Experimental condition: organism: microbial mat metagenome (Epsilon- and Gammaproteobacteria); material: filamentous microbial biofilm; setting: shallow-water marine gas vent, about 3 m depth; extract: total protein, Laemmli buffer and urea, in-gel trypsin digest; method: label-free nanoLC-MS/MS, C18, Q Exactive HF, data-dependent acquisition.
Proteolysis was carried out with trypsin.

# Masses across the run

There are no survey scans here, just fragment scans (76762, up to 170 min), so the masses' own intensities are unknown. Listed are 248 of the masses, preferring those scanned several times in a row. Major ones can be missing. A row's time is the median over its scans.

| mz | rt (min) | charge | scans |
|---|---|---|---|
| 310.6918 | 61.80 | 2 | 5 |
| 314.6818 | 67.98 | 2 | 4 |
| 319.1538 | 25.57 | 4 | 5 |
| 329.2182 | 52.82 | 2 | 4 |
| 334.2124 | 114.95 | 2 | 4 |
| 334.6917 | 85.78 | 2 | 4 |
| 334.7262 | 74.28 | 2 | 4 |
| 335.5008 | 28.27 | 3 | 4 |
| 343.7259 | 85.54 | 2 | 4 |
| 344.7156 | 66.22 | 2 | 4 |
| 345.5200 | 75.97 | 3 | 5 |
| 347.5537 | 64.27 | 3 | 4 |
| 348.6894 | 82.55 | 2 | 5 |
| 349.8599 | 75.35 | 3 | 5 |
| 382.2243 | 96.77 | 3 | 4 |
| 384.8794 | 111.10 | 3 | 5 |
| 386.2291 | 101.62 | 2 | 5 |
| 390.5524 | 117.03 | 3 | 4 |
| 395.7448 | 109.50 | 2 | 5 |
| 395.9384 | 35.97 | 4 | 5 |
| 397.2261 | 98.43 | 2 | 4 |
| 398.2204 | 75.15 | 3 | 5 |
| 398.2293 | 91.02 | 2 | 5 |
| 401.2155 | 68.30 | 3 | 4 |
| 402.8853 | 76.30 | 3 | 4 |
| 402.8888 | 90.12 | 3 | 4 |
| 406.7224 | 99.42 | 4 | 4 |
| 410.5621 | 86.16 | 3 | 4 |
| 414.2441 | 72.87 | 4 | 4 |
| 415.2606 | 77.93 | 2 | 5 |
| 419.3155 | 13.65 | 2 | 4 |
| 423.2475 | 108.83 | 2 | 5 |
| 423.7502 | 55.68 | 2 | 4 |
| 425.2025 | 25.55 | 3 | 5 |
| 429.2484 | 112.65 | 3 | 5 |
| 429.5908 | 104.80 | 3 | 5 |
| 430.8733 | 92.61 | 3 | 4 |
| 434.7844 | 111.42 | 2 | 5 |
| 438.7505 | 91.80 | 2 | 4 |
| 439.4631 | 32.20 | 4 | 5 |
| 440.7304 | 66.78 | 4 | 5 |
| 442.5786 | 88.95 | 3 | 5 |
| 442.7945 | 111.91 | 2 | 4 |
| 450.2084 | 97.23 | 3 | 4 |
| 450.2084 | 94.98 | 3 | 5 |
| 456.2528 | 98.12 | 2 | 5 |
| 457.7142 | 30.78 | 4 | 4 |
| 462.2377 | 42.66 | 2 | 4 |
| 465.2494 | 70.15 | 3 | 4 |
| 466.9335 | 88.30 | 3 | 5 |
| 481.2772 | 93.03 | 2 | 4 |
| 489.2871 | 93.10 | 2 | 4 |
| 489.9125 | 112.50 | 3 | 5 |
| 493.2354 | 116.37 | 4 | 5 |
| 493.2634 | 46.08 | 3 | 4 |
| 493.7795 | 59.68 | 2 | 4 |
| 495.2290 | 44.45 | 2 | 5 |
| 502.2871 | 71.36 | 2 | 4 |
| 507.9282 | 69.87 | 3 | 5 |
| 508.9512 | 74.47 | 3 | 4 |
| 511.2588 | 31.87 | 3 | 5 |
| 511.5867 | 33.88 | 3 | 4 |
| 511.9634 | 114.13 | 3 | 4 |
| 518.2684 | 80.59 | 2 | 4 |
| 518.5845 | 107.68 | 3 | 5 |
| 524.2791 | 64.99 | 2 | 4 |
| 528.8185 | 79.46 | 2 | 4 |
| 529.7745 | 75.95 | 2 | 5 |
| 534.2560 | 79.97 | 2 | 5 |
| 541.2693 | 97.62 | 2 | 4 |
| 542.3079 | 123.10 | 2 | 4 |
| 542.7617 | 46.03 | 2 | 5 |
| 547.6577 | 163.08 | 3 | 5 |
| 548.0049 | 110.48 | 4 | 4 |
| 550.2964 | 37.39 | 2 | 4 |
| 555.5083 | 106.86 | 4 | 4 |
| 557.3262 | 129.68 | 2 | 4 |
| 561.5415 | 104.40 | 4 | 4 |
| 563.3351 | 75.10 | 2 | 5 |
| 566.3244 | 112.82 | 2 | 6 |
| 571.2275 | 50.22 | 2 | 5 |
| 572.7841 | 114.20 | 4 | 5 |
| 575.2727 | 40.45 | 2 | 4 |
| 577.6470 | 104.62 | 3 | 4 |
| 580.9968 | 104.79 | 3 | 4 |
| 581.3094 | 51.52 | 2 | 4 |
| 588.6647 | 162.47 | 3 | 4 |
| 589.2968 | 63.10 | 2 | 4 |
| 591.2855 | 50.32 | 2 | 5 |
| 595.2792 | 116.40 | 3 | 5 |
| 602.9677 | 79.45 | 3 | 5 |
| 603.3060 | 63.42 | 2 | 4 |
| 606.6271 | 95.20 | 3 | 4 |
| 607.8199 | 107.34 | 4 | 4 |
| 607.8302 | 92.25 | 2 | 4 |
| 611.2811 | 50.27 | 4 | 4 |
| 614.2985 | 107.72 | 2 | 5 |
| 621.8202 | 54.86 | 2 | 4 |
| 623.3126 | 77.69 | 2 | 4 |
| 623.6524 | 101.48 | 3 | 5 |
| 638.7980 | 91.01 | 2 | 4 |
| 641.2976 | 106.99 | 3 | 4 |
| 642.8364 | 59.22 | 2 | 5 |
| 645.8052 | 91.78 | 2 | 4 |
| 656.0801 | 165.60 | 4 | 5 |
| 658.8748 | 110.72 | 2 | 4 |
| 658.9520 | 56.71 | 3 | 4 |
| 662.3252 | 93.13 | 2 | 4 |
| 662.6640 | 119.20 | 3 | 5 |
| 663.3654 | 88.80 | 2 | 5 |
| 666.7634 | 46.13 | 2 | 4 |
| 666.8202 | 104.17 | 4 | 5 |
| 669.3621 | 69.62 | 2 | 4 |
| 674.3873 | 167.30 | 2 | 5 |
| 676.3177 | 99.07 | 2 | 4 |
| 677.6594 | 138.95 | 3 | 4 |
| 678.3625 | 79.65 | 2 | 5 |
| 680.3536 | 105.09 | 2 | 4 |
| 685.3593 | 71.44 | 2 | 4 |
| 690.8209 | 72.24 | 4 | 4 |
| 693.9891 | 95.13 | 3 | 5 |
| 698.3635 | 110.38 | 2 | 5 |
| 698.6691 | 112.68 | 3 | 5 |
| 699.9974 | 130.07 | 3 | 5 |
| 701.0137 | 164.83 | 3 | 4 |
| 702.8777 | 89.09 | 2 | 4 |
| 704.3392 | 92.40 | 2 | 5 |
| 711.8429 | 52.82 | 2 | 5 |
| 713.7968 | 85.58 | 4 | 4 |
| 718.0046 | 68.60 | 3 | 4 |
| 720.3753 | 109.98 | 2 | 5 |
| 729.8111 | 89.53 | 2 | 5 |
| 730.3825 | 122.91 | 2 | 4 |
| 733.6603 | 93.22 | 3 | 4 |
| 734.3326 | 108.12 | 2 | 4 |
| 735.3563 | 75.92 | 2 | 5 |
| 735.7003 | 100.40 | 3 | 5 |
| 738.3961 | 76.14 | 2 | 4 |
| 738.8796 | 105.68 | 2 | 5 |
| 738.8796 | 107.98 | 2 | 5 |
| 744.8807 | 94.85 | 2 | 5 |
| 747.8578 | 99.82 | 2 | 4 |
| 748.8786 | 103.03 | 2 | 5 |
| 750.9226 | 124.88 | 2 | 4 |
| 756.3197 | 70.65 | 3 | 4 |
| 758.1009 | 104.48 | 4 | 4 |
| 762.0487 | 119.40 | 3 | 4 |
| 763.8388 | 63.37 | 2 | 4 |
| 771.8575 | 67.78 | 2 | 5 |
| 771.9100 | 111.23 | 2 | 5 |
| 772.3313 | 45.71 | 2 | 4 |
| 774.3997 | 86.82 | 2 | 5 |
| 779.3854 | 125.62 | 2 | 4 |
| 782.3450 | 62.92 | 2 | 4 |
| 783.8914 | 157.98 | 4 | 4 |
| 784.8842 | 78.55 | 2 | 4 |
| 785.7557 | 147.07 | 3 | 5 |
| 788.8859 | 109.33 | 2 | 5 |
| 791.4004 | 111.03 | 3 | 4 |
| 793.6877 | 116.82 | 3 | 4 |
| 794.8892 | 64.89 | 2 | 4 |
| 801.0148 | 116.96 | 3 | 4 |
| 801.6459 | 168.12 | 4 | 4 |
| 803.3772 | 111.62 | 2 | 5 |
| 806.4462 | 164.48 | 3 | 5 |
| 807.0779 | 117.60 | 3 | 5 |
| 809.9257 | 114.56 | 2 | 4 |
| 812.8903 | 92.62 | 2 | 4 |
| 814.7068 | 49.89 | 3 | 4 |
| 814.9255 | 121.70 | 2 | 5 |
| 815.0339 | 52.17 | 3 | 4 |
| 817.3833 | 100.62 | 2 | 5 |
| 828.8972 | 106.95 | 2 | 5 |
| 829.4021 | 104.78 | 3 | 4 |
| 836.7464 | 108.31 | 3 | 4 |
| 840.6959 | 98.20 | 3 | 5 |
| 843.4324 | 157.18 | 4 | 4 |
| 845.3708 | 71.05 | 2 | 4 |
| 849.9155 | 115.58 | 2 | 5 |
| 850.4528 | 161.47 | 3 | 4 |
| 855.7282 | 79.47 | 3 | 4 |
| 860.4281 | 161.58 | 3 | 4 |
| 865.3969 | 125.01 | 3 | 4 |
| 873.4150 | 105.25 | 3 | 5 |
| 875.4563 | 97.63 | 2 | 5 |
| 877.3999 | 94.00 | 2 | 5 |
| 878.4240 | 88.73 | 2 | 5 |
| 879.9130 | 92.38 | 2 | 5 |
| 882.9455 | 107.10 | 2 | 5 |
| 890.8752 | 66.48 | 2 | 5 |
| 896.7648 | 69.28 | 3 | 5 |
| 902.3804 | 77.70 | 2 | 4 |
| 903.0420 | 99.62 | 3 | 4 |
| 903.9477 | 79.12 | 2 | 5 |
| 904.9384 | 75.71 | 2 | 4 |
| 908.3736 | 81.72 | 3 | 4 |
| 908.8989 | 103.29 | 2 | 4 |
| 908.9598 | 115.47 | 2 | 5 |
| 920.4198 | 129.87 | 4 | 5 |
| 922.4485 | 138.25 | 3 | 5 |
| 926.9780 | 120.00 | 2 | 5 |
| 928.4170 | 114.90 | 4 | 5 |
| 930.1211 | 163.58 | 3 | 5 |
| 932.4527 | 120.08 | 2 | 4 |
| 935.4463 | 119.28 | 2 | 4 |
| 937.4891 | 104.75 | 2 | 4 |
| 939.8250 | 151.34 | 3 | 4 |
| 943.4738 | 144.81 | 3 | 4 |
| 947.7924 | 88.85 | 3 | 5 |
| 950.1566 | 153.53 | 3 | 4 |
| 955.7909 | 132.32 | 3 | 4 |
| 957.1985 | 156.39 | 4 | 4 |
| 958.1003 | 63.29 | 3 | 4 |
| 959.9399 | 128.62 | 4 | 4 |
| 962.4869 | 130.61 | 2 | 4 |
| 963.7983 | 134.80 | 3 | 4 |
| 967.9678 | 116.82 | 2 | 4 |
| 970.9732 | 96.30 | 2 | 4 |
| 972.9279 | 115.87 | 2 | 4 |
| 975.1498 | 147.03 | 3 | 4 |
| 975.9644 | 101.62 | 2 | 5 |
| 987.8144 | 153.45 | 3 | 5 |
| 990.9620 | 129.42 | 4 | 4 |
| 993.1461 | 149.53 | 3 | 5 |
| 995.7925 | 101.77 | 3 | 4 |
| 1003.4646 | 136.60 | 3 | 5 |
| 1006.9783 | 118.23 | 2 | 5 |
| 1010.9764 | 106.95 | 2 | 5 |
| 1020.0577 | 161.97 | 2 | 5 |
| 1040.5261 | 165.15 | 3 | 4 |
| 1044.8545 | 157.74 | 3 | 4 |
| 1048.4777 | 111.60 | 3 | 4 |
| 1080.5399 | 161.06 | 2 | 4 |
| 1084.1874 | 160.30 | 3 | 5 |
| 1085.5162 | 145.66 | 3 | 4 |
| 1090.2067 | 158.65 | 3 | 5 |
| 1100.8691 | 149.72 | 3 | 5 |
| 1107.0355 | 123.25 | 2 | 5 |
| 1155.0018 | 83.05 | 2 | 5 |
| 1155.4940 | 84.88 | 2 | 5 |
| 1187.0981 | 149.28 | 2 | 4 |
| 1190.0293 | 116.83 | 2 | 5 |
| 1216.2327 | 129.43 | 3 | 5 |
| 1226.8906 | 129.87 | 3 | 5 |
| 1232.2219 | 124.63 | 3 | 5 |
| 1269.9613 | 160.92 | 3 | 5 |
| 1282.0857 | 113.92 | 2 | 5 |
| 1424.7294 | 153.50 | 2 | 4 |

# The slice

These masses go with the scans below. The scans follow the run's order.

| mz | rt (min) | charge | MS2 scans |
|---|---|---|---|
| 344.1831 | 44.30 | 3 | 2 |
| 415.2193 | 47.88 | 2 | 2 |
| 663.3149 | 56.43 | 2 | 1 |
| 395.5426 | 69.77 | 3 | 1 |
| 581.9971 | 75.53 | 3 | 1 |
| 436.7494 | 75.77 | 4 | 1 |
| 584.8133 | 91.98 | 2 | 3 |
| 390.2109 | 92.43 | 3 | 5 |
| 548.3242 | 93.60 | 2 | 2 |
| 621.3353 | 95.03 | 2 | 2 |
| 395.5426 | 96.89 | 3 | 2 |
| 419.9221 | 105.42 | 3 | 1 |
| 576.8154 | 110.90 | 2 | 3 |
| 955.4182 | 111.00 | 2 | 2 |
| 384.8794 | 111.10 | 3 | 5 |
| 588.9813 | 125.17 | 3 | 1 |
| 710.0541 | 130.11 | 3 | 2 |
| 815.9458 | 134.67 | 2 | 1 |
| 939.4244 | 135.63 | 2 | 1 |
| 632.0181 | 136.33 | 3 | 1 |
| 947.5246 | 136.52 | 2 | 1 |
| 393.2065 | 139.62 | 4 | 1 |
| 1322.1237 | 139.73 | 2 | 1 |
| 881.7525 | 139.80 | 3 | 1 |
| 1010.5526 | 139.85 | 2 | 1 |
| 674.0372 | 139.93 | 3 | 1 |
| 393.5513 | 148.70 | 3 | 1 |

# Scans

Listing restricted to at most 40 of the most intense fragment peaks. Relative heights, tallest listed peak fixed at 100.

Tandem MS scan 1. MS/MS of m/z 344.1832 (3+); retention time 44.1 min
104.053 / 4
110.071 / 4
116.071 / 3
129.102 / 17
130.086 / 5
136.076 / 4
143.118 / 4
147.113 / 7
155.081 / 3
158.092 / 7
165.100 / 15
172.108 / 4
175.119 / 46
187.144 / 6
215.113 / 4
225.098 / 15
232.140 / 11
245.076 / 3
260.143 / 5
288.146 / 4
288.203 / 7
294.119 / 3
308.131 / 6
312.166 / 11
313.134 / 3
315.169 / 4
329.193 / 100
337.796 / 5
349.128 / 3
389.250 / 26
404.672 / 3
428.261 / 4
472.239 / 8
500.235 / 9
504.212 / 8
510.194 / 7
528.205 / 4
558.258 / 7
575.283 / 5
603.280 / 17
Marked peaks:
| m/z | ion |
|---|---|
| 175.119 | y1+ +R |
| 288.203 | y2+ +I |
| 389.250 | y3+ +T |
| 225.098 | b2+ +SH |
| 528.205 | b5+ +SES |
| 158.092 | y1-NH3+ |
| 294.119 | b3-H2O+ |
| 510.194 | b5-H2O+ |
| 110.071 | imm H |
Match: SHSESITIR via the M+1 peak 95%
Probably co-isolated: MKEDVVPGR [z=3] - y2+ 232.140, b2+ 260.143, y3+ 329.193, y4+ 428.261, b4+ 504.212, b5+ 603.280

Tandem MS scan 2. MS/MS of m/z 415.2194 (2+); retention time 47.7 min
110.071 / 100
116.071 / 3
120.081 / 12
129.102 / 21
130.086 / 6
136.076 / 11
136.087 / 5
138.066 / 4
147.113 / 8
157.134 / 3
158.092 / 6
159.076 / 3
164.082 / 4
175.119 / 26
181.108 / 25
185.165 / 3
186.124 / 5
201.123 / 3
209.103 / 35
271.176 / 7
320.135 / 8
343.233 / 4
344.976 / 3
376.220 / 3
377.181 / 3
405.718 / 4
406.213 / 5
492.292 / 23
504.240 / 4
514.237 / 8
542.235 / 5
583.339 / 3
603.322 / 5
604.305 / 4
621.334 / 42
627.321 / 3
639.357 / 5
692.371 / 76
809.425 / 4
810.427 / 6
Marked peaks:
| m/z | ion |
|---|---|
| 175.119 | y1+ +R |
| 492.292 | y4+ +GFL |
| 621.334 | y5+ +E |
| 692.371 | y6+ +A |
| 209.103 | b2+ +HA |
| 542.235 | b5+ +EGF |
| 158.092 | y1-NH3+ |
| 271.176 | y2-NH3+ |
| 603.322 | y5-H2O+ |
| 604.305 | y5-NH3+ |
| 320.135 | b3-H2O+ |
| 181.108 | a2+ |
| 514.237 | a5+ |
| 406.213 | precursor-H2O++ |
| 110.071 | imm H |
| 120.081 | imm F |
Match: HAEGFLR 99%

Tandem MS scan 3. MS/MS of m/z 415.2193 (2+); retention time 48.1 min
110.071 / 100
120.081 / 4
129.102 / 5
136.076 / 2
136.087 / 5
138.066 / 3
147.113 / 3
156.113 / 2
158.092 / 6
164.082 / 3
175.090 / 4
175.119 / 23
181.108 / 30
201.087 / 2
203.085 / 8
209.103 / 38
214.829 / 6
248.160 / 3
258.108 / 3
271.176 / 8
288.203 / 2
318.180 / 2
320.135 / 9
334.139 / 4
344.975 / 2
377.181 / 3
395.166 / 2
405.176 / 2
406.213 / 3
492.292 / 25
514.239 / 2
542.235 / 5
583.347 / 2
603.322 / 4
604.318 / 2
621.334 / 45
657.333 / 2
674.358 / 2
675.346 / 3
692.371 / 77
Same precursor as scan 2 and at about the same time. Recurring here: scan 2's b2+, b5+, y1+, y4+, y5+ and y6+.
Marked peaks:
| m/z | ion |
|---|---|
| 175.119 | y1+ +R |
| 288.203 | y2+ +L |
| 492.292 | y4+ +GF |
| 621.334 | y5+ +E |
| 692.371 | y6+ +A |
| 209.103 | b2+ +HA |
| 395.166 | b4+ +EG |
| 542.235 | b5+ +F |
| 158.092 | y1-NH3+ |
| 271.176 | y2-NH3+ |
| 603.322 | y5-H2O+ |
| 674.358 | y6-H2O+ |
| 675.346 | y6-NH3+ |
| 320.135 | b3-H2O+ |
| 181.108 | a2+ |
| 514.239 | a5+ |
| 406.213 | precursor-H2O++ |
| 201.087 | internal-AE |
| 258.108 | internal-AEG |
| 318.180 | internal-GFL |
| 334.139 | internal-EGF |
| 405.176 | internal-AEGF |
| 110.071 | imm H |
| 120.081 | imm F |
Match: HAEGFLR 99%

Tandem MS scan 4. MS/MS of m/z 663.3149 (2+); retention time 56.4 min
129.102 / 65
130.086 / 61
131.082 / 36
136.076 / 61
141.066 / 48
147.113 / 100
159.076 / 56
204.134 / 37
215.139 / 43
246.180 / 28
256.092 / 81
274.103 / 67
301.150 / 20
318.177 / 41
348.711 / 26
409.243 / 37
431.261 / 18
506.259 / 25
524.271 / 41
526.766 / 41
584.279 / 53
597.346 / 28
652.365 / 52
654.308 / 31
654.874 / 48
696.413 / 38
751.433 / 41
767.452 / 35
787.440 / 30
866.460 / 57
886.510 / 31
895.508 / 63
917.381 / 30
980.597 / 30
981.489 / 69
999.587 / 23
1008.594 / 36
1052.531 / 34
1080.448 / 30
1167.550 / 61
Marked peaks:
| m/z | ion |
|---|---|
| 147.113 | y1+ +K |
| 246.180 | y2+ +V |
| 409.243 | y3+ +Y |
| 524.271 | y4+ +D |
| 652.365 | y5+ +K |
| 751.433 | y6+ +V |
| 866.460 | y7+ +D |
| 981.489 | y8+ +D |
| 1052.531 | y9+ +A |
| 526.766 | y9++ |
| 1167.550 | y10+ +D |
| 584.279 | y10++ |
| 159.076 | b2+ +GT |
| 274.103 | b3+ +D |
| 917.381 | b9+ |
| 1080.448 | b10+ +Y |
| 129.102 | y1-H2O+ |
| 130.086 | y1-NH3+ |
| 506.259 | y4-H2O+ |
| 141.066 | b2-H2O+ |
| 256.092 | b3-H2O+ |
| 131.082 | a2+ |
| 654.308 | precursor-H2O++ |
| 136.076 | imm Y |
Match: GTDADDVKDYVK 99%

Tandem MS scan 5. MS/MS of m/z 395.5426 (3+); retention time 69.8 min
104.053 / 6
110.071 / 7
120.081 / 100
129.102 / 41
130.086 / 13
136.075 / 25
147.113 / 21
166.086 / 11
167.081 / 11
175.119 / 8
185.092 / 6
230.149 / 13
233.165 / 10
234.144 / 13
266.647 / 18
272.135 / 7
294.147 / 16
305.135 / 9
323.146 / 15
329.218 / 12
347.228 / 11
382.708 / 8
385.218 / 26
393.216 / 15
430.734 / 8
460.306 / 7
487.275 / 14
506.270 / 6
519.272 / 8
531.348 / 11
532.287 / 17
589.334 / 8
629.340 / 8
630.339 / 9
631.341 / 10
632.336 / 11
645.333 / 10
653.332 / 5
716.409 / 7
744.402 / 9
Marked peaks:
| m/z | ion |
|---|---|
| 147.113 | y1+ +K |
| 294.147 | y2+ +M[+15.9949] |
| 393.216 | y3+ +V |
| 653.332 | y5+ +P[+15.9949]F |
| 519.272 | y8++ +LRD |
| 532.287 | b4+ |
| 266.647 | b4++ |
| 645.333 | b5+ +P[+15.9949] |
| 129.102 | y1-H2O+ |
| 130.086 | y1-NH3+ |
| 230.149 | y2-CH4SO+ |
| 329.218 | y3-CH4SO+ |
| 589.334 | y5-CH4SO+ |
| 487.275 | y8-CH4SO++ |
| 233.165 | a2+ |
| 272.135 | internal-RD |
| 385.218 | internal-LRD |
| 104.053 | imm M |
| 120.081 | imm F |
Match: FLRDP[+15.9949]FVM[+15.9949]K 75%

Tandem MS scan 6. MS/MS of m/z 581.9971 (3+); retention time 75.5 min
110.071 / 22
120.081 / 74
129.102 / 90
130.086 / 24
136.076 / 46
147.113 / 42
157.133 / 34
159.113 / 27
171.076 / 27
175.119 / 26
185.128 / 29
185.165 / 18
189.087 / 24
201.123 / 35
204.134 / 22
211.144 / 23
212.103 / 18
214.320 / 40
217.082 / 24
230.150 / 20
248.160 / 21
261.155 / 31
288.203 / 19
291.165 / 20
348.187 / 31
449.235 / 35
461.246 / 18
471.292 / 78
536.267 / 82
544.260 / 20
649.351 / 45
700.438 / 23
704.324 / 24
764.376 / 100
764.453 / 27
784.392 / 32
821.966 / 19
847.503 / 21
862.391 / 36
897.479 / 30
Marked peaks:
| m/z | ion |
|---|---|
| 147.113 | y1+ +K |
| 261.155 | y2+ +N |
| 471.292 | y4+ +PI |
| 700.438 | y6+ +TK |
| 847.503 | y7+ +F |
| 764.453 | y13++ |
| 821.966 | y14++ +D |
| 217.082 | b2+ +TD |
| 784.392 | b7+ |
| 897.479 | b8+ +L |
| 129.102 | y1-H2O+ |
| 130.086 | y1-NH3+ |
| 189.087 | a2+ |
| 120.081 | imm F |
Match: TDNSRPLLFTKPINK 98%

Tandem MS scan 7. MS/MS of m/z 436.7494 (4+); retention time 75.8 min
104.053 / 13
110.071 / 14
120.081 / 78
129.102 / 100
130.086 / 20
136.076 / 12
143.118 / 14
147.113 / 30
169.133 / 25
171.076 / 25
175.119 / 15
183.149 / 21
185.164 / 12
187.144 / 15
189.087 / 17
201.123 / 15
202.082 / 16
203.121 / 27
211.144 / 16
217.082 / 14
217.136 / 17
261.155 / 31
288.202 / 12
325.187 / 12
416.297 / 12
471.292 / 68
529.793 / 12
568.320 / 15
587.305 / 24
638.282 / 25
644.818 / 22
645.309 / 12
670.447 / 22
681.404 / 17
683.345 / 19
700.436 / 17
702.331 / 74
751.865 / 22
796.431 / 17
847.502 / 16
The same neutral mass as scan 6, at another charge and at about the same time. The peaks in common include scan 6's b2+, y1+, y2+, y4+, y6+ and y7+.
Marked peaks:
| m/z | ion |
|---|---|
| 147.113 | y1+ +K |
| 261.155 | y2+ +N |
| 471.292 | y4+ +PI |
| 700.436 | y6+ +TK |
| 847.502 | y7+ +F |
| 217.082 | b2+ +TD |
| 129.102 | y1-H2O+ |
| 130.086 | y1-NH3+ |
| 189.087 | a2+ |
| 325.187 | internal-PIN |
| 120.081 | imm F |
Match: TDNSRPLLFTKPINK 90%

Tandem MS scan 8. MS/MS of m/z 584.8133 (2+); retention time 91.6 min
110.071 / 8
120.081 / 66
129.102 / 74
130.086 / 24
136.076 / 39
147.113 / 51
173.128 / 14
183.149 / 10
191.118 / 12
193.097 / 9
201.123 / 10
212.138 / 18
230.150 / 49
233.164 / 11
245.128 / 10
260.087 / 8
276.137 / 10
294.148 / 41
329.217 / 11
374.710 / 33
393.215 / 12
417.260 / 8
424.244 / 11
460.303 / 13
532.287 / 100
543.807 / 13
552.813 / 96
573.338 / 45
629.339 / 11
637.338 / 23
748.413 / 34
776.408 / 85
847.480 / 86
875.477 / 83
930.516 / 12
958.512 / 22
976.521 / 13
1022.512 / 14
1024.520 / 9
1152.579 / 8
Marked peaks:
| m/z | ion |
|---|---|
| 147.113 | y1+ +K |
| 294.148 | y2+ +M[+15.9949] |
| 393.215 | y3+ +V |
| 637.338 | y5+ +PF |
| 417.260 | b3+ +FLR |
| 532.287 | b4+ +D |
| 629.339 | b5+ +P |
| 776.408 | b6+ +F |
| 875.477 | b7+ +V |
| 1022.512 | b8+ +M[+15.9949] |
| 129.102 | y1-H2O+ |
| 130.086 | y1-NH3+ |
| 230.150 | y2-CH4SO+ |
| 276.137 | y2-H2O+ |
| 329.217 | y3-CH4SO+ |
| 573.338 | y5-CH4SO+ |
| 958.512 | b8-CH4SO+ |
| 233.164 | a2+ |
| 748.413 | a6+ |
| 847.480 | a7+ |
| 552.813 | precursor-CH4SO++ |
| 245.128 | internal-PF |
| 120.081 | imm F |
Match: FLRDPFVM[+15.9949]K 99%

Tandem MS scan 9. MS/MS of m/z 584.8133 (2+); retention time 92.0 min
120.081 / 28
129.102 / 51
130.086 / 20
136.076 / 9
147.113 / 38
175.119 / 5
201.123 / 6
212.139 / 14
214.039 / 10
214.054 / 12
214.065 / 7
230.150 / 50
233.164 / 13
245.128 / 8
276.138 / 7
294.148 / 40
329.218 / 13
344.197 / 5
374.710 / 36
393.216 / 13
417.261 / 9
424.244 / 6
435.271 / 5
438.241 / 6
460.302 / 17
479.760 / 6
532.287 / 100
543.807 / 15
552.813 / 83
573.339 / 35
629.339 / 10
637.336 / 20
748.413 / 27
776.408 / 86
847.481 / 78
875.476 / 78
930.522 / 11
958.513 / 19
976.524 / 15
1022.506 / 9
Same precursor as scan 8 and at about the same time. Shared peaks include scan 8's b5+, b6+, b7+, b8+, y1+, y2+, y3+ and y5+.
Marked peaks:
| m/z | ion |
|---|---|
| 147.113 | y1+ +K |
| 294.148 | y2+ +M[+15.9949] |
| 393.216 | y3+ +V |
| 637.336 | y5+ +PF |
| 417.261 | b3+ +FLR |
| 532.287 | b4+ +D |
| 629.339 | b5+ +P |
| 776.408 | b6+ +F |
| 875.476 | b7+ +V |
| 438.241 | b7++ |
| 1022.506 | b8+ +M[+15.9949] |
| 129.102 | y1-H2O+ |
| 130.086 | y1-NH3+ |
| 230.150 | y2-CH4SO+ |
| 276.138 | y2-H2O+ |
| 329.218 | y3-CH4SO+ |
| 573.339 | y5-CH4SO+ |
| 958.513 | b8-CH4SO+ |
| 233.164 | a2+ |
| 748.413 | a6+ |
| 847.481 | a7+ |
| 552.813 | precursor-CH4SO++ |
| 245.128 | internal-PF |
| 344.197 | internal-PFV |
| 120.081 | imm F |
Match: FLRDPFVM[+15.9949]K 99%

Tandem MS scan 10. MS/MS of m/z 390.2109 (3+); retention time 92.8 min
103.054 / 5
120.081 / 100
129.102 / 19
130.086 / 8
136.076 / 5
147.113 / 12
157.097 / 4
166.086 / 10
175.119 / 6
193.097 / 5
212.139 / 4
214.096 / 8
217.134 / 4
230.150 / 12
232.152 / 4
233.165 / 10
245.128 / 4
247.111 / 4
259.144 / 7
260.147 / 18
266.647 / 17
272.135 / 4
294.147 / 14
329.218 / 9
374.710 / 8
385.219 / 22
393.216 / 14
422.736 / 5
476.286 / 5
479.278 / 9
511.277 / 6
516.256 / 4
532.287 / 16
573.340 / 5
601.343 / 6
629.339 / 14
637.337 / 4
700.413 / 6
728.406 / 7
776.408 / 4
The same neutral mass as scan 8, in a different charge state. Shared peaks include scan 8's b4+, b5+, b6+, y1+, y2+, y3+ and y5+.
Marked peaks:
| m/z | ion |
|---|---|
| 147.113 | y1+ +K |
| 294.147 | y2+ +M[+15.9949] |
| 393.216 | y3+ +V |
| 637.337 | y5+ +PF |
| 511.277 | y8++ +LRD |
| 532.287 | b4+ |
| 266.647 | b4++ |
| 629.339 | b5+ +P |
| 776.408 | b6+ +F |
| 129.102 | y1-H2O+ |
| 130.086 | y1-NH3+ |
| 230.150 | y2-CH4SO+ |
| 329.218 | y3-CH4SO+ |
| 476.286 | y4-CH4SO+ |
| 573.340 | y5-CH4SO+ |
| 479.278 | y8-CH4SO++ |
| 233.165 | a2+ |
| 601.343 | a5+ |
| 217.134 | internal-PF-CO |
| 245.128 | internal-PF |
| 247.111 | internal-VM[+15.9949] |
| 272.135 | internal-RD |
| 385.219 | internal-LRD |
| 516.256 | internal-RDPF |
| 120.081 | imm F |
Match: FLRDPFVM[+15.9949]K 99%

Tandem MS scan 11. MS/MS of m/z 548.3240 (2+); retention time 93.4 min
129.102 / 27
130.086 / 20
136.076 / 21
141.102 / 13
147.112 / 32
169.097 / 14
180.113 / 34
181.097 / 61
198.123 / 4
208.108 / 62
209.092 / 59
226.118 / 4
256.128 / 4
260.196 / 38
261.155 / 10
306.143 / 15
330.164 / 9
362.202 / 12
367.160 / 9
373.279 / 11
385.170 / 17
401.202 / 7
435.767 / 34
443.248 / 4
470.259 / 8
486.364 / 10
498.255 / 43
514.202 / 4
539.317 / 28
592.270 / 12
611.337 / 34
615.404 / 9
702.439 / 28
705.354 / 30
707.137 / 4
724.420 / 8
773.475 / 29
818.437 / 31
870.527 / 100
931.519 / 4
Marked peaks:
| m/z | ion |
|---|---|
| 147.112 | y1+ +K |
| 260.196 | y2+ +L |
| 373.279 | y3+ +I |
| 486.364 | y4+ +L |
| 615.404 | y5+ +E |
| 702.439 | y6+ +S |
| 773.475 | y7+ +A |
| 870.527 | y8+ +P |
| 435.767 | y8++ |
| 226.118 | b2+ +QP |
| 129.102 | y1-H2O+ |
| 130.086 | y1-NH3+ |
| 208.108 | b2-H2O+ |
| 209.092 | b2-NH3+ |
| 306.143 | b3-NH3+ |
| 592.270 | b6-H2O+ |
| 705.354 | b7-H2O+ |
| 818.437 | b8-H2O+ |
| 931.519 | b9-H2O+ |
| 198.123 | a2+ |
| 539.317 | precursor-H2O++ |
| 141.102 | internal-PA-CO |
| 169.097 | internal-PA |
| 256.128 | internal-PAS |
| 330.164 | internal-SEL |
| 385.170 | internal-PASE |
| 401.202 | internal-ASEL |
| 443.248 | internal-SELI |
| 498.255 | internal-PASEL |
| 611.337 | internal-PASELI |
Match: QPPASELILK 99%

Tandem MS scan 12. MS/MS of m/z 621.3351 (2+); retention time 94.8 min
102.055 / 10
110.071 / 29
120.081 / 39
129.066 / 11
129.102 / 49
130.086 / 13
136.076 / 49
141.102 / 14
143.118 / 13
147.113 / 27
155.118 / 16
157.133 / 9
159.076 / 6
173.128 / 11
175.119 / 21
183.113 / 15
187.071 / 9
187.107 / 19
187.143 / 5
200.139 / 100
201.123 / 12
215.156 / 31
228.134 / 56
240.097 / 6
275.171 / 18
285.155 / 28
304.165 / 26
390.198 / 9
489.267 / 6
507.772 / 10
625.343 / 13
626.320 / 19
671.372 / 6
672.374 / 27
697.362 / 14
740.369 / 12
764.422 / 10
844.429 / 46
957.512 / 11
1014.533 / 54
Marked peaks:
| m/z | ion |
|---|---|
| 147.113 | y1+ +K |
| 275.171 | y3+ +AG |
| 390.198 | y4+ +D |
| 489.267 | y5+ +V |
| 626.320 | y6+ +H |
| 697.362 | y7+ +A |
| 844.429 | y8+ +F |
| 957.512 | y9+ +I |
| 1014.533 | y10+ +G |
| 507.772 | y10++ |
| 228.134 | b2+ +NI |
| 285.155 | b3+ +G |
| 129.102 | y1-H2O+ |
| 130.086 | y1-NH3+ |
| 187.107 | y2-NH3+ |
| 200.139 | a2+ |
| 129.066 | internal-AG |
| 159.076 | internal-DA-CO |
| 187.071 | internal-DA |
| 110.071 | imm H |
| 120.081 | imm F |
Match: NIGIFAHVDAGK 99%

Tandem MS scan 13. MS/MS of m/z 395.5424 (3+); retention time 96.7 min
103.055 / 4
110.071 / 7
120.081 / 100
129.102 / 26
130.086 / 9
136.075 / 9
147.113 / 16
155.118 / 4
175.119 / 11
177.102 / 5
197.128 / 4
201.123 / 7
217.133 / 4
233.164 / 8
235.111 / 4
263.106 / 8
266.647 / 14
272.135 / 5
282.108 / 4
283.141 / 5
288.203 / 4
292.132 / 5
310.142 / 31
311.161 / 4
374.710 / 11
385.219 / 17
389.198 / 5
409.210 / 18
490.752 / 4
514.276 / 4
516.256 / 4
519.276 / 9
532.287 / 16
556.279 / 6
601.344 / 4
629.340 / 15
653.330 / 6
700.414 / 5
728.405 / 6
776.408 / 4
Against scan 8, the neutral mass is about 15.99 Da heavier. The peaks in common include that scan's b4+, b5+, b6+ and y1+. Shifted by that mass: that scan's y2+ to 310.142, y3+ to 409.210, y5+ to 653.330.
Marked peaks:
| m/z | ion |
|---|---|
| 147.113 | y1+ +K |
| 310.142 | y2+ +M[+31.9898] |
| 409.210 | y3+ +V |
| 556.279 | y4+ +F |
| 653.330 | y5+ +P |
| 519.276 | y8++ +LRD |
| 532.287 | b4+ |
| 266.647 | b4++ |
| 629.340 | b5+ +P |
| 776.408 | b6+ +F |
| 129.102 | y1-H2O+ |
| 130.086 | y1-NH3+ |
| 292.132 | y2-H2O+ |
| 514.276 | b4-H2O+ |
| 233.164 | a2+ |
| 601.344 | a5+ |
| 235.111 | internal-VM[+31.9898]-CO |
| 263.106 | internal-VM[+31.9898] |
| 272.135 | internal-RD |
| 385.219 | internal-LRD |
| 516.256 | internal-RDPF |
| 120.081 | imm F |
Match: FLRDPFVM[+31.9898]K 90%

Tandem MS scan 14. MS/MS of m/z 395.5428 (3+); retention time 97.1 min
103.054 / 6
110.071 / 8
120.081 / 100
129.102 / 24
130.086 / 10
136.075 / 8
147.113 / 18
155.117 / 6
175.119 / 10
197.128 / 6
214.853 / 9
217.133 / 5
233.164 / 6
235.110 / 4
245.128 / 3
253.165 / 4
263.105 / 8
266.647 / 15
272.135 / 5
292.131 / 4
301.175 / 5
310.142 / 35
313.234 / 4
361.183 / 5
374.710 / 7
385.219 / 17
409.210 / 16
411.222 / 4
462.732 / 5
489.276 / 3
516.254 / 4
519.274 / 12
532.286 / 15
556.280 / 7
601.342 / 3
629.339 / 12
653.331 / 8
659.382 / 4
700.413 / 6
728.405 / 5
Same precursor as scan 13 and at about the same time. Shared peaks include scan 13's b4++, b5+, y1+, y2+, y3+, y4+, y5+ and y8++.
Marked peaks:
| m/z | ion |
|---|---|
| 147.113 | y1+ +K |
| 310.142 | y2+ +M[+31.9898] |
| 409.210 | y3+ +V |
| 556.280 | y4+ +F |
| 653.331 | y5+ +P |
| 462.732 | y7++ +RD |
| 519.274 | y8++ +L |
| 532.286 | b4+ |
| 266.647 | b4++ |
| 629.339 | b5+ +P |
| 129.102 | y1-H2O+ |
| 130.086 | y1-NH3+ |
| 292.131 | y2-H2O+ |
| 233.164 | a2+ |
| 601.342 | a5+ |
| 217.133 | internal-PF-CO |
| 235.110 | internal-VM[+31.9898]-CO |
| 245.128 | internal-PF |
| 263.105 | internal-VM[+31.9898] |
| 272.135 | internal-RD |
| 385.219 | internal-LRD |
| 516.254 | internal-RDPF |
| 120.081 | imm F |
Match: FLRDPFVM[+31.9898]K 90%

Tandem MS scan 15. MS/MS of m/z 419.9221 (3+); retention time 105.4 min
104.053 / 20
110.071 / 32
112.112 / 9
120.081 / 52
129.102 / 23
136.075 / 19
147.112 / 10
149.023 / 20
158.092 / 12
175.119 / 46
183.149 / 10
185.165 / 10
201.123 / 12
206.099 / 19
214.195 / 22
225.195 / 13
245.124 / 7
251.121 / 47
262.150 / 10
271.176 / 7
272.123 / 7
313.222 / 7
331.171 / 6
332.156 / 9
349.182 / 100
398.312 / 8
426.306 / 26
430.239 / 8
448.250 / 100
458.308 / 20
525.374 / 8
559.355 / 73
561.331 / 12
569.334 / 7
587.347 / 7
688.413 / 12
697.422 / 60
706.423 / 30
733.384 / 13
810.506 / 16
Marked peaks:
| m/z | ion |
|---|---|
| 175.119 | y1+ +R |
| 262.150 | y2+ +S |
| 349.182 | y3+ +S |
| 448.250 | y4+ +V |
| 561.331 | y5+ +I |
| 733.384 | y7+ +GD |
| 313.222 | b3+ +KLA |
| 426.306 | b4+ +I |
| 525.374 | b5+ +V |
| 697.422 | b7+ +GD |
| 810.506 | b8+ +I |
| 158.092 | y1-NH3+ |
| 245.124 | y2-NH3+ |
| 331.171 | y3-H2O+ |
| 332.156 | y3-NH3+ |
| 430.239 | y4-H2O+ |
| 398.312 | a4+ |
| 272.123 | internal-VGD |
Match: KLAIVGDIVSSR 99%

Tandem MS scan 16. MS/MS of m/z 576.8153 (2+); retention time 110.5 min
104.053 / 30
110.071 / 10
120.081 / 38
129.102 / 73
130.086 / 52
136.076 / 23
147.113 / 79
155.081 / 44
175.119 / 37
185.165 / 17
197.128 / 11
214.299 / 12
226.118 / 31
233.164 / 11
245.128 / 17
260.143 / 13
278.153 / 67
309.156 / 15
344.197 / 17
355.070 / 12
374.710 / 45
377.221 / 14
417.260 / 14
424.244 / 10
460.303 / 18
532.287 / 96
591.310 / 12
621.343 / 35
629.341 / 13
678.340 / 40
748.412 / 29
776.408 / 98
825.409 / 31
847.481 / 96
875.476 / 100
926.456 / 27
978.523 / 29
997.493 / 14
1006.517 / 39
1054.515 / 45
Against scan 10, this peptide measures about 15.99 Da lighter. Shared peaks include that scan's b4+, b5+, b6+ and y1+. Moved by the same mass: scan 10's y2+ to 278.153, y3+ to 377.221, y5+ to 621.343.
Marked peaks:
| m/z | ion |
|---|---|
| 147.113 | y1+ +K |
| 278.153 | y2+ +M |
| 377.221 | y3+ +V |
| 621.343 | y5+ +PF |
| 417.260 | b3+ +FLR |
| 532.287 | b4+ +D |
| 629.341 | b5+ +P |
| 776.408 | b6+ +F |
| 875.476 | b7+ +V |
| 1006.517 | b8+ +M |
| 129.102 | y1-H2O+ |
| 130.086 | y1-NH3+ |
| 260.143 | y2-H2O+ |
| 233.164 | a2+ |
| 748.412 | a6+ |
| 847.481 | a7+ |
| 978.523 | a8+ |
| 245.128 | internal-PF |
| 344.197 | internal-PFV |
| 104.053 | imm M |
| 120.081 | imm F |
Match: FLRDPFVMK 99%

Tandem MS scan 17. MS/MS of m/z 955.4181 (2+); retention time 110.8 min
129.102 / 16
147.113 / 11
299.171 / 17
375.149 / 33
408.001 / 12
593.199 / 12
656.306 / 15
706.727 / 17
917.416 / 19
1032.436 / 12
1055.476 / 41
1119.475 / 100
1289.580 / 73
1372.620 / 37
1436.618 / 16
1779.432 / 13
Marked peaks:
| m/z | ion |
|---|---|
| 147.113 | y1+ +K |
| 656.306 | y6+ |
| 917.416 | y8+ +NF |
| 1032.436 | y9+ +D |
| 1119.475 | y10+ +S |
| 1289.580 | y12+ +GI |
| 1436.618 | y13+ +M[+15.9949] |
| 375.149 | b4+ |
| 129.102 | y1-H2O+ |
| 1055.476 | y10-CH4SO+ |
| 1372.620 | y13-CH4SO+ |
Match: STGEVM[+15.9949]GISDNFGM[+15.9949]SFAK 90%

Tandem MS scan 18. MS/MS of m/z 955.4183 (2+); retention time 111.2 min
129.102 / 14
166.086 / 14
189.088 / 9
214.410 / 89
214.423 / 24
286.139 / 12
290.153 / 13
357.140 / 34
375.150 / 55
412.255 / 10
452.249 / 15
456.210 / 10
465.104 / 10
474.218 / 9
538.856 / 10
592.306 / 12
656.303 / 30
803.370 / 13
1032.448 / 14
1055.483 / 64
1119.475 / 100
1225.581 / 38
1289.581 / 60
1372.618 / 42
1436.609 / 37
Same precursor as scan 17 and at about the same time. Shared peaks include scan 17's b4+, y6+, y9+, y10+, y12+ and y13+.
Marked peaks:
| m/z | ion |
|---|---|
| 452.249 | y4+ |
| 656.303 | y6+ +GM[+15.9949] |
| 803.370 | y7+ +F |
| 1032.448 | y9+ +DN |
| 1119.475 | y10+ +S |
| 1289.581 | y12+ +GI |
| 1436.609 | y13+ +M[+15.9949] |
| 189.088 | b2+ +ST |
| 375.150 | b4+ +GE |
| 474.218 | b5+ +V |
| 129.102 | y1-H2O+ |
| 592.306 | y6-CH4SO+ |
| 1055.483 | y10-CH4SO+ |
| 1225.581 | y12-CH4SO+ |
| 1372.618 | y13-CH4SO+ |
| 357.140 | b4-H2O+ |
| 456.210 | b5-H2O+ |
| 286.139 | internal-GEV |
Match: STGEVM[+15.9949]GISDNFGM[+15.9949]SFAK 99%

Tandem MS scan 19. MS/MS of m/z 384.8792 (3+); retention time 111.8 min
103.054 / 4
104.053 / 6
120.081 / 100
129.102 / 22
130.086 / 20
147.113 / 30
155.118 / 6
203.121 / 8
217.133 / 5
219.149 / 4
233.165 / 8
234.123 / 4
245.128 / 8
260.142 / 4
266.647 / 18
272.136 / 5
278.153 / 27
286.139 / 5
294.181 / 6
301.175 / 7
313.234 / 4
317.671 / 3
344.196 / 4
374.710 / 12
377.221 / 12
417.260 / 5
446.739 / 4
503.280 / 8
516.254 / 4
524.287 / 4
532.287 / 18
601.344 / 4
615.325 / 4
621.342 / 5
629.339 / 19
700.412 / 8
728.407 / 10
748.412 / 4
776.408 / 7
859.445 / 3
The same neutral mass as scan 16, in a different charge state. Recurring here: scan 16's b3+, b4+, b5+, b6+, y1+, y2+, y3+ and y5+.
Marked peaks:
| m/z | ion |
|---|---|
| 147.113 | y1+ +K |
| 278.153 | y2+ +M |
| 377.221 | y3+ +V |
| 524.287 | y4+ +F |
| 621.342 | y5+ +P |
| 446.739 | y7++ +RD |
| 503.280 | y8++ +L |
| 417.260 | b3+ +FLR |
| 532.287 | b4+ +D |
| 266.647 | b4++ |
| 629.339 | b5+ +P |
| 776.408 | b6+ +F |
| 129.102 | y1-H2O+ |
| 130.086 | y1-NH3+ |
| 260.142 | y2-H2O+ |
| 233.165 | a2+ |
| 601.344 | a5+ |
| 748.412 | a6+ |
| 217.133 | internal-PF-CO |
| 245.128 | internal-PF |
| 272.136 | internal-RD |
| 344.196 | internal-PFV |
| 516.254 | internal-RDPF |
| 104.053 | imm M |
| 120.081 | imm F |
Match: FLRDPFVMK 99%

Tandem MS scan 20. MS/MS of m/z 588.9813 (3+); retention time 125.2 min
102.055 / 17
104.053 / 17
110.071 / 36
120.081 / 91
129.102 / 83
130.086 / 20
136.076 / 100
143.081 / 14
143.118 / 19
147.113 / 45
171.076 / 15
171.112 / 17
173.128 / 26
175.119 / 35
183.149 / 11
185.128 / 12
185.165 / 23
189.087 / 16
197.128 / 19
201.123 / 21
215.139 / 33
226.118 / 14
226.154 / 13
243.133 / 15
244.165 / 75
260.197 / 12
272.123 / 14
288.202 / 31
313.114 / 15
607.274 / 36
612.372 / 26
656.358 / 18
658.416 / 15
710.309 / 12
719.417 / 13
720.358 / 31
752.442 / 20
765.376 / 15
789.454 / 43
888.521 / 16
Marked peaks:
| m/z | ion |
|---|---|
| 147.113 | y1+ +K |
| 244.165 | y2+ +P |
| 607.274 | y5+ +TM[+15.9949]D |
| 720.358 | y6+ +L |
| 612.372 | b6+ |
| 129.102 | y1-H2O+ |
| 130.086 | y1-NH3+ |
| 226.154 | y2-H2O+ |
| 656.358 | y6-CH4SO+ |
| 102.055 | imm E |
| 104.053 | imm M |
Match: IKEALGITSMLTM[+15.9949]DPK via the M+1 peak 90%

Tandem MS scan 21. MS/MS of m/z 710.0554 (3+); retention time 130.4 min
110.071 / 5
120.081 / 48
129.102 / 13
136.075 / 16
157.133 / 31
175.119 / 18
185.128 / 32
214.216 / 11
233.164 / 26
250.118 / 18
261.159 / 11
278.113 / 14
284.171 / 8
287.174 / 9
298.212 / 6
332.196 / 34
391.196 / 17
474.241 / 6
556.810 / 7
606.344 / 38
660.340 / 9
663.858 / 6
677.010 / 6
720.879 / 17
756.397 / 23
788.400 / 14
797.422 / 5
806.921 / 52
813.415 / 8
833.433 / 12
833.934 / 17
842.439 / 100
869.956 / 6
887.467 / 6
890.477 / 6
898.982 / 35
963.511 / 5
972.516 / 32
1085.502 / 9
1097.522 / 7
Marked peaks:
| m/z | ion |
|---|---|
| 175.119 | y1+ +R |
| 556.810 | y10++ |
| 606.344 | y11++ +V |
| 663.858 | y12++ +D |
| 720.879 | y13++ +N |
| 756.397 | y14++ +A |
| 806.921 | y15++ +T |
| 842.439 | y16++ +A |
| 898.982 | y17++ +I |
| 972.516 | y18++ +F |
| 185.128 | b2+ +AI |
| 332.196 | b3+ +F |
| 797.422 | y7-NH3+ |
| 833.433 | y16-H2O++ |
| 833.934 | y16-NH3++ |
| 963.511 | y18-H2O++ |
| 157.133 | a2+ |
| 233.164 | internal-IF-CO |
| 261.159 | internal-IF |
| 120.081 | imm F |
Match: AIFIATANDVGQISAPLRDR 99%

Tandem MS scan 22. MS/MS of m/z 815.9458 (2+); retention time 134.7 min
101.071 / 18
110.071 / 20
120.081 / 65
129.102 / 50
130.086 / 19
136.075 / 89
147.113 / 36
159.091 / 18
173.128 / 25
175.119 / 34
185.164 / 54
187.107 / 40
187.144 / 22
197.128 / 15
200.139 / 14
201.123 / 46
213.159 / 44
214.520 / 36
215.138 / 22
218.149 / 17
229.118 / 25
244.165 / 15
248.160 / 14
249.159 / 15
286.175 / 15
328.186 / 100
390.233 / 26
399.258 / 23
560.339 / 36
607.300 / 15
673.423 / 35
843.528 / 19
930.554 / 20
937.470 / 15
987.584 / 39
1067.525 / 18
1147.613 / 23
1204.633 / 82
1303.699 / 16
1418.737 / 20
Marked peaks:
| m/z | ion |
|---|---|
| 147.113 | y1+ +K |
| 248.160 | y2+ +T |
| 390.233 | y4+ +AA |
| 560.339 | y6+ +GL |
| 673.423 | y7+ +L |
| 843.528 | y9+ +GI |
| 930.554 | y10+ +S |
| 987.584 | y11+ +G |
| 1147.613 | y12+ +C[+57.0215] |
| 1204.633 | y13+ +G |
| 1303.699 | y14+ +V |
| 1418.737 | y15+ +D |
| 213.159 | b2+ +VL |
| 328.186 | b3+ +D |
| 129.102 | y1-H2O+ |
| 130.086 | y1-NH3+ |
| 185.164 | a2+ |
| 201.123 | internal-LD-CO |
| 229.118 | internal-LD |
Match: VLDVGC[+57.0215]GSGILGLAATK 99%

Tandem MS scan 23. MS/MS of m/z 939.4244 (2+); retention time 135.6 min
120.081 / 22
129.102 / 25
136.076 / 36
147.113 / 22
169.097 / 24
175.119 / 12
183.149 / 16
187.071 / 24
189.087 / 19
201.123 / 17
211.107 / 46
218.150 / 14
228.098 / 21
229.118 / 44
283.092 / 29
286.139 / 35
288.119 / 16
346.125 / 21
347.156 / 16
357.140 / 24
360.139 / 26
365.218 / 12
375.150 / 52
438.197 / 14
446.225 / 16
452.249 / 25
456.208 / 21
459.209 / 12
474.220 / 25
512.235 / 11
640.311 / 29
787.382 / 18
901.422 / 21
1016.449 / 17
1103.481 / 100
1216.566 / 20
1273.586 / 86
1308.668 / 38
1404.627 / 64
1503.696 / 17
Compared with scan 17, the neutral mass is about 31.99 Da lighter. Shared peaks include scan 17's b4+ and y1+. Shifted by that mass: scan 17's y13+ to 1404.627.
Marked peaks:
| m/z | ion |
|---|---|
| 147.113 | y1+ +K |
| 218.150 | y2+ +A |
| 365.218 | y3+ +F |
| 452.249 | y4+ +S |
| 640.311 | y6+ +GM |
| 787.382 | y7+ +F |
| 901.422 | y8+ +N |
| 1016.449 | y9+ +D |
| 1103.481 | y10+ +S |
| 1216.566 | y11+ +I |
| 1273.586 | y12+ +G |
| 1404.627 | y13+ +M |
| 1503.696 | y14+ +V |
| 189.087 | b2+ +ST |
| 375.150 | b4+ +GE |
| 474.220 | b5+ +V |
| 129.102 | y1-H2O+ |
| 201.123 | y2-NH3+ |
| 228.098 | b3-H2O+ |
| 357.140 | b4-H2O+ |
| 456.208 | b5-H2O+ |
| 347.156 | a4+ |
| 446.225 | a5+ |
| 187.071 | internal-GE |
| 211.107 | internal-EV-H2O |
| 229.118 | internal-EV |
| 286.139 | internal-GEV |
| 288.119 | internal-TGE |
| 120.081 | imm F |
Match: STGEVMGISDNFGMSFAK 99%

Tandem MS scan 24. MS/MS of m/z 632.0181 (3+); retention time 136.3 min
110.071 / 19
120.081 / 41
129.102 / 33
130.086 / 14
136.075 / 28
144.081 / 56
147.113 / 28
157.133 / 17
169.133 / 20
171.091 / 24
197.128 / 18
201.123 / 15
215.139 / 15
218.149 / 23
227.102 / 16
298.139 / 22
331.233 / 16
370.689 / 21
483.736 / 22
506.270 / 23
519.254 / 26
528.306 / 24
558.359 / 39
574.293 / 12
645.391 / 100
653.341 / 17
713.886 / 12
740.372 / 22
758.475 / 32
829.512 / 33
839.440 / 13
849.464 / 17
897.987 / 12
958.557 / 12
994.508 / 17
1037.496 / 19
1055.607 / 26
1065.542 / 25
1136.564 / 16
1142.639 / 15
Marked peaks:
| m/z | ion |
|---|---|
| 147.113 | y1+ +K |
| 218.149 | y2+ +A |
| 331.233 | y3+ +L |
| 558.359 | y6+ +GGL |
| 645.391 | y7+ +S |
| 758.475 | y8+ +L |
| 829.512 | y9+ +A |
| 958.557 | y10+ +E |
| 1055.607 | y11+ +P |
| 528.306 | y11++ |
| 1142.639 | y12+ +S |
| 713.886 | y14++ +HF |
| 849.464 | y17++ +SAI |
| 897.987 | y18++ +P |
| 197.128 | b2+ +VP |
| 839.440 | b8+ |
| 1065.542 | b10+ +PE |
| 1136.564 | b11+ +A |
| 129.102 | y1-H2O+ |
| 130.086 | y1-NH3+ |
| 201.123 | y2-NH3+ |
| 169.133 | a2+ |
| 227.102 | internal-PE |
| 298.139 | internal-PEA |
| 506.270 | internal-PSAIH |
| 653.341 | internal-PSAIHF |
| 110.071 | imm H |
| 120.081 | imm F |
Match: VPSAIHFSPEALSGGLLAK 99%

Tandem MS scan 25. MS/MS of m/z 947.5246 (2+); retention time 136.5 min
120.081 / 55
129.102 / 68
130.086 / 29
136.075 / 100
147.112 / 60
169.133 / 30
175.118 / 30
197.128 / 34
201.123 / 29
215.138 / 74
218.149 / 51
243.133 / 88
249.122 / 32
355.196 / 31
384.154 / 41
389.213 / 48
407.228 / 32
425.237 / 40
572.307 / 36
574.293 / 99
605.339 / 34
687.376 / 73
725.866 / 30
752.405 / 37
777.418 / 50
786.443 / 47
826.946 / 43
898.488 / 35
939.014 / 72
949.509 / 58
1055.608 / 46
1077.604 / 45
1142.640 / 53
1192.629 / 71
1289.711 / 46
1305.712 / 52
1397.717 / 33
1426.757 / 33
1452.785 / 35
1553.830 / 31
The same neutral mass as scan 24, at another charge and at about the same time. Shared peaks include that scan's b2+, y1+, y2+, y11+ and y12+.
Marked peaks:
| m/z | ion |
|---|---|
| 147.112 | y1+ +K |
| 218.149 | y2+ +A |
| 1055.608 | y11+ |
| 1142.640 | y12+ +S |
| 1289.711 | y13+ +F |
| 1426.757 | y14+ +H |
| 197.128 | b2+ +VP |
| 355.196 | b4+ +SA |
| 605.339 | b6+ +IH |
| 752.405 | b7+ +F |
| 725.866 | b15++ |
| 129.102 | y1-H2O+ |
| 130.086 | y1-NH3+ |
| 201.123 | y2-NH3+ |
| 169.133 | a2+ |
| 939.014 | precursor-NH3++ |
| 120.081 | imm F |
Match: VPSAIHFSPEALSGGLLAK 99%

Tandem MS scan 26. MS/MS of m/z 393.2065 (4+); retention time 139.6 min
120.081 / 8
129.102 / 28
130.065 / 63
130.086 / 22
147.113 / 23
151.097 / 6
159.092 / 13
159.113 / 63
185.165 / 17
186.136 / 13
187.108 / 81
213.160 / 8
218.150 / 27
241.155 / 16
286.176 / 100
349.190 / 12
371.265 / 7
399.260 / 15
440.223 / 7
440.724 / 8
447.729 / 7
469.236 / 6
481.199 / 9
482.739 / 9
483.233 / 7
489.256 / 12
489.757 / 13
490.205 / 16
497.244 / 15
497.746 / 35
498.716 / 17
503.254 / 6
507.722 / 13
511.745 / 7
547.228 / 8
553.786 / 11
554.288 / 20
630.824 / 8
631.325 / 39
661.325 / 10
Marked peaks: none
Match: none found

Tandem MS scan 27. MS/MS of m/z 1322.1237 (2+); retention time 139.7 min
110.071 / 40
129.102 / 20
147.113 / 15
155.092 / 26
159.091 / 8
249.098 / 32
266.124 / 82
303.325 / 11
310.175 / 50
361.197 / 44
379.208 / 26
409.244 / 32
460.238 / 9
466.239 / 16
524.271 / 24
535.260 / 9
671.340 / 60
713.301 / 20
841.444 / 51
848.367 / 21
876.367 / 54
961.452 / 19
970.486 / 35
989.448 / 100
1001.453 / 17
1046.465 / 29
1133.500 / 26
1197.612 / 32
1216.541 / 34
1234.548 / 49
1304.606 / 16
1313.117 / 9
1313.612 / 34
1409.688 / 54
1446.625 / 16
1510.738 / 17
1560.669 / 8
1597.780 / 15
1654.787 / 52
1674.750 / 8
Marked peaks: none
Match: unknown

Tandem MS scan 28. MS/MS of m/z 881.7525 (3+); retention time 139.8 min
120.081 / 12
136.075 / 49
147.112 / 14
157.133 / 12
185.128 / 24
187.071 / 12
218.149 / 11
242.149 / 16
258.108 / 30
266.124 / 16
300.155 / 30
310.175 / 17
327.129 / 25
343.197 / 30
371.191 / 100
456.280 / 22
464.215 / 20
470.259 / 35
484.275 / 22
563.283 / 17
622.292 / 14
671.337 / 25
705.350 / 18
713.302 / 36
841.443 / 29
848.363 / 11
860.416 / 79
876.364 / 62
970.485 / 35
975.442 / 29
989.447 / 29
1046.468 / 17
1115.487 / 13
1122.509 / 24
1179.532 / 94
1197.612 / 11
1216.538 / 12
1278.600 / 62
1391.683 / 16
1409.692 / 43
Marked peaks: none
Match: no peptide assigned

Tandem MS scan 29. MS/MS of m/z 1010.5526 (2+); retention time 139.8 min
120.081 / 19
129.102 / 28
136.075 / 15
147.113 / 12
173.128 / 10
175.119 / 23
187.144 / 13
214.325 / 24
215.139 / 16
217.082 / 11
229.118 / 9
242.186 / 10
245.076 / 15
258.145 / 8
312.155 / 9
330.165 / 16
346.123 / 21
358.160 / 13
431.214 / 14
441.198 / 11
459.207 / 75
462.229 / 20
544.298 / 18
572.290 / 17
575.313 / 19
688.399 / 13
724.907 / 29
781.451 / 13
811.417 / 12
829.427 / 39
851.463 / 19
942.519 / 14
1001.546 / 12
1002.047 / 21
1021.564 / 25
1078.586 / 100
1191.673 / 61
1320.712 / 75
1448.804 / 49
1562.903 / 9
Marked peaks:
| m/z | ion |
|---|---|
| 175.119 | y1+ +R |
| 462.229 | y4+ +GTE |
| 575.313 | y5+ +L |
| 688.399 | y6+ +I |
| 851.463 | y7+ +Y |
| 1021.564 | y9+ +GL |
| 1078.586 | y10+ +G |
| 1191.673 | y11+ +L |
| 1320.712 | y12+ +E |
| 1448.804 | y13+ +K |
| 724.907 | y13++ |
| 781.451 | y14++ +I |
| 215.139 | b2+ +IT |
| 330.165 | b3+ +D |
| 459.207 | b4+ +E |
| 572.290 | b5+ +I |
| 829.427 | b7+ +KE |
| 942.519 | b8+ +L |
| 312.155 | b3-H2O+ |
| 441.198 | b4-H2O+ |
| 811.417 | b7-H2O+ |
| 187.144 | a2+ |
| 431.214 | a4+ |
| 544.298 | a5+ |
| 1001.546 | precursor-H2O++ |
| 217.082 | internal-TD |
| 242.186 | internal-IK |
| 245.076 | internal-DE |
| 258.145 | internal-KE |
| 346.123 | internal-TDE |
| 358.160 | internal-DEI |
| 136.075 | imm Y |
| 1002.047 | precursor-H2O++ M+1 |
Match: ITDEIKELGGLYILGTER 55%; else LTDEIKELGGLYIIGTER 45%
I/L variants: identical fragment masses.

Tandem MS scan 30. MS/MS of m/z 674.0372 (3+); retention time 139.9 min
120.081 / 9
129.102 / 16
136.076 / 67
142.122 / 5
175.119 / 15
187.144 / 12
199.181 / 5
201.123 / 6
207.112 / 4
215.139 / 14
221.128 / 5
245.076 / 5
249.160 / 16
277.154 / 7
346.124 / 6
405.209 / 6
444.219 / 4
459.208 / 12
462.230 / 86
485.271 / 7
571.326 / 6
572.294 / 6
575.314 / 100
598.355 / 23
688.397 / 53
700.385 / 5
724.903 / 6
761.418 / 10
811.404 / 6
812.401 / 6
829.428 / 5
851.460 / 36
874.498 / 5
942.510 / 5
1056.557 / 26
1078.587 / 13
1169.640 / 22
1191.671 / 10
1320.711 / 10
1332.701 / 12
Marked peaks:
| m/z | ion |
|---|---|
| 175.119 | y1+ +R |
| 405.209 | y3+ +TE |
| 462.230 | y4+ +G |
| 575.314 | y5+ +L |
| 688.397 | y6+ +I |
| 851.460 | y7+ +Y |
| 1078.587 | y10+ +GGL |
| 1191.671 | y11+ +L |
| 1320.711 | y12+ +E |
| 724.903 | y13++ +K |
| 215.139 | b2+ +IT |
| 459.208 | b4+ +DE |
| 572.294 | b5+ +I |
| 700.385 | b6+ +K |
| 829.428 | b7+ +E |
| 942.510 | b8+ +L |
| 1056.557 | b10+ +GG |
| 1169.640 | b11+ +L |
| 1332.701 | b12+ +Y |
| 444.219 | y4-H2O+ |
| 812.401 | b7-NH3+ |
| 187.144 | a2+ |
| 245.076 | internal-DE |
| 249.160 | internal-LY-CO |
| 277.154 | internal-LY |
| 346.124 | internal-TDE |
| 136.076 | imm Y |
Match: ITDEIKELGGLYILGTER 55%; else LTDEIKELGGLYIIGTER 45%
I/L variants: identical fragment masses.

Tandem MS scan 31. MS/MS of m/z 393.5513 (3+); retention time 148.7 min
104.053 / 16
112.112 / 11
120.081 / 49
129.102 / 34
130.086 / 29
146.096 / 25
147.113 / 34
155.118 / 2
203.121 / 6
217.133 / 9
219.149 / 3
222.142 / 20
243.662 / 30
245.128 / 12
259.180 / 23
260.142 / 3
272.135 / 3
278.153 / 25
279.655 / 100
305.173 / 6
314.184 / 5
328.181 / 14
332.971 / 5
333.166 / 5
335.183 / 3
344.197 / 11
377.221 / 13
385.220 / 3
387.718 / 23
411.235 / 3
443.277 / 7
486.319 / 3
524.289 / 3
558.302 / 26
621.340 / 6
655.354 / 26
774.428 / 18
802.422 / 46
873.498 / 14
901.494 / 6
Compared with scan 16, this peptide measures about 26.02 Da heavier. Recurring here: scan 16's y1+, y2+, y3+ and y5+. Moved by the same mass: scan 16's b3+ to 443.277, b4+ to 558.302, b5+ to 655.354, b6+ to 802.422, b7+ to 901.494.
Marked peaks:
| m/z | ion |
|---|---|
| 147.113 | y1+ +K |
| 278.153 | y2+ +M |
| 377.221 | y3+ +V |
| 524.289 | y4+ +F |
| 621.340 | y5+ +P |
| 443.277 | b3+ +[+26.0157]-FLR |
| 222.142 | b3++ |
| 558.302 | b4+ +D |
| 279.655 | b4++ |
| 655.354 | b5+ +P |
| 328.181 | b5++ |
| 802.422 | b6+ +F |
| 901.494 | b7+ +V |
| 129.102 | y1-H2O+ |
| 130.086 | y1-NH3+ |
| 260.142 | y2-H2O+ |
| 146.096 | a1+ |
| 259.180 | a2+ |
| 774.428 | a6+ |
| 873.498 | a7+ |
| 217.133 | internal-PF-CO |
| 245.128 | internal-PF |
| 272.135 | internal-RD |
| 344.197 | internal-PFV |
| 385.220 | internal-LRD |
| 104.053 | imm M |
| 120.081 | imm F |
Match: [+26.0157]-FLRDPFVMK 90%

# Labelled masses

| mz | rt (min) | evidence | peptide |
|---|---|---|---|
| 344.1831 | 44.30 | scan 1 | SHSESITIR via the M+1 peak |
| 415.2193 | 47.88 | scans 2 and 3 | HAEGFLR |
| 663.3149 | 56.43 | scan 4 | GTDADDVKDYVK |
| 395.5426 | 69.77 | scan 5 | FLRDP[+15.9949]FVM[+15.9949]K (uncertain) |
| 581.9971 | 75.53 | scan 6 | TDNSRPLLFTKPINK |
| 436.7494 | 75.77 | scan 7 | TDNSRPLLFTKPINK |
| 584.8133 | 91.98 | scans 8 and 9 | FLRDPFVM[+15.9949]K |
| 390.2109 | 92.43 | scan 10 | FLRDPFVM[+15.9949]K |
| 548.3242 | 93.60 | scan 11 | QPPASELILK |
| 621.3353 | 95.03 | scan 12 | NIGIFAHVDAGK |
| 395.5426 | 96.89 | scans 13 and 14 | FLRDPFVM[+31.9898]K |
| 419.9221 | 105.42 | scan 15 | KLAIVGDIVSSR |
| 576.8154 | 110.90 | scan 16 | FLRDPFVMK |
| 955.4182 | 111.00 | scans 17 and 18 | STGEVM[+15.9949]GISDNFGM[+15.9949]SFAK |
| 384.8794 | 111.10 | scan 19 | FLRDPFVMK |
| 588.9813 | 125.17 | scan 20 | IKEALGITSMLTM[+15.9949]DPK via the M+1 peak |
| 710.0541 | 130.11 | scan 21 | AIFIATANDVGQISAPLRDR |
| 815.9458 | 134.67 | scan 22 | VLDVGC[+57.0215]GSGILGLAATK |
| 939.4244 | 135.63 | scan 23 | STGEVMGISDNFGMSFAK |
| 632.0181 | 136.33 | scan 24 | VPSAIHFSPEALSGGLLAK |
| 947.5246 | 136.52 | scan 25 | VPSAIHFSPEALSGGLLAK |
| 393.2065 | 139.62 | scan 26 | unknown |
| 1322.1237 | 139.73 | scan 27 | unknown |
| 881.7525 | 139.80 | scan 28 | unknown |
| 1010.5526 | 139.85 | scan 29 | ITDEIKELGGLYILGTER (I or L uncertain) |
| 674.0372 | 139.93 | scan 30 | ITDEIKELGGLYILGTER (I or L uncertain) |
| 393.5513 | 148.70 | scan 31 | [+26.0157]-FLRDPFVMK |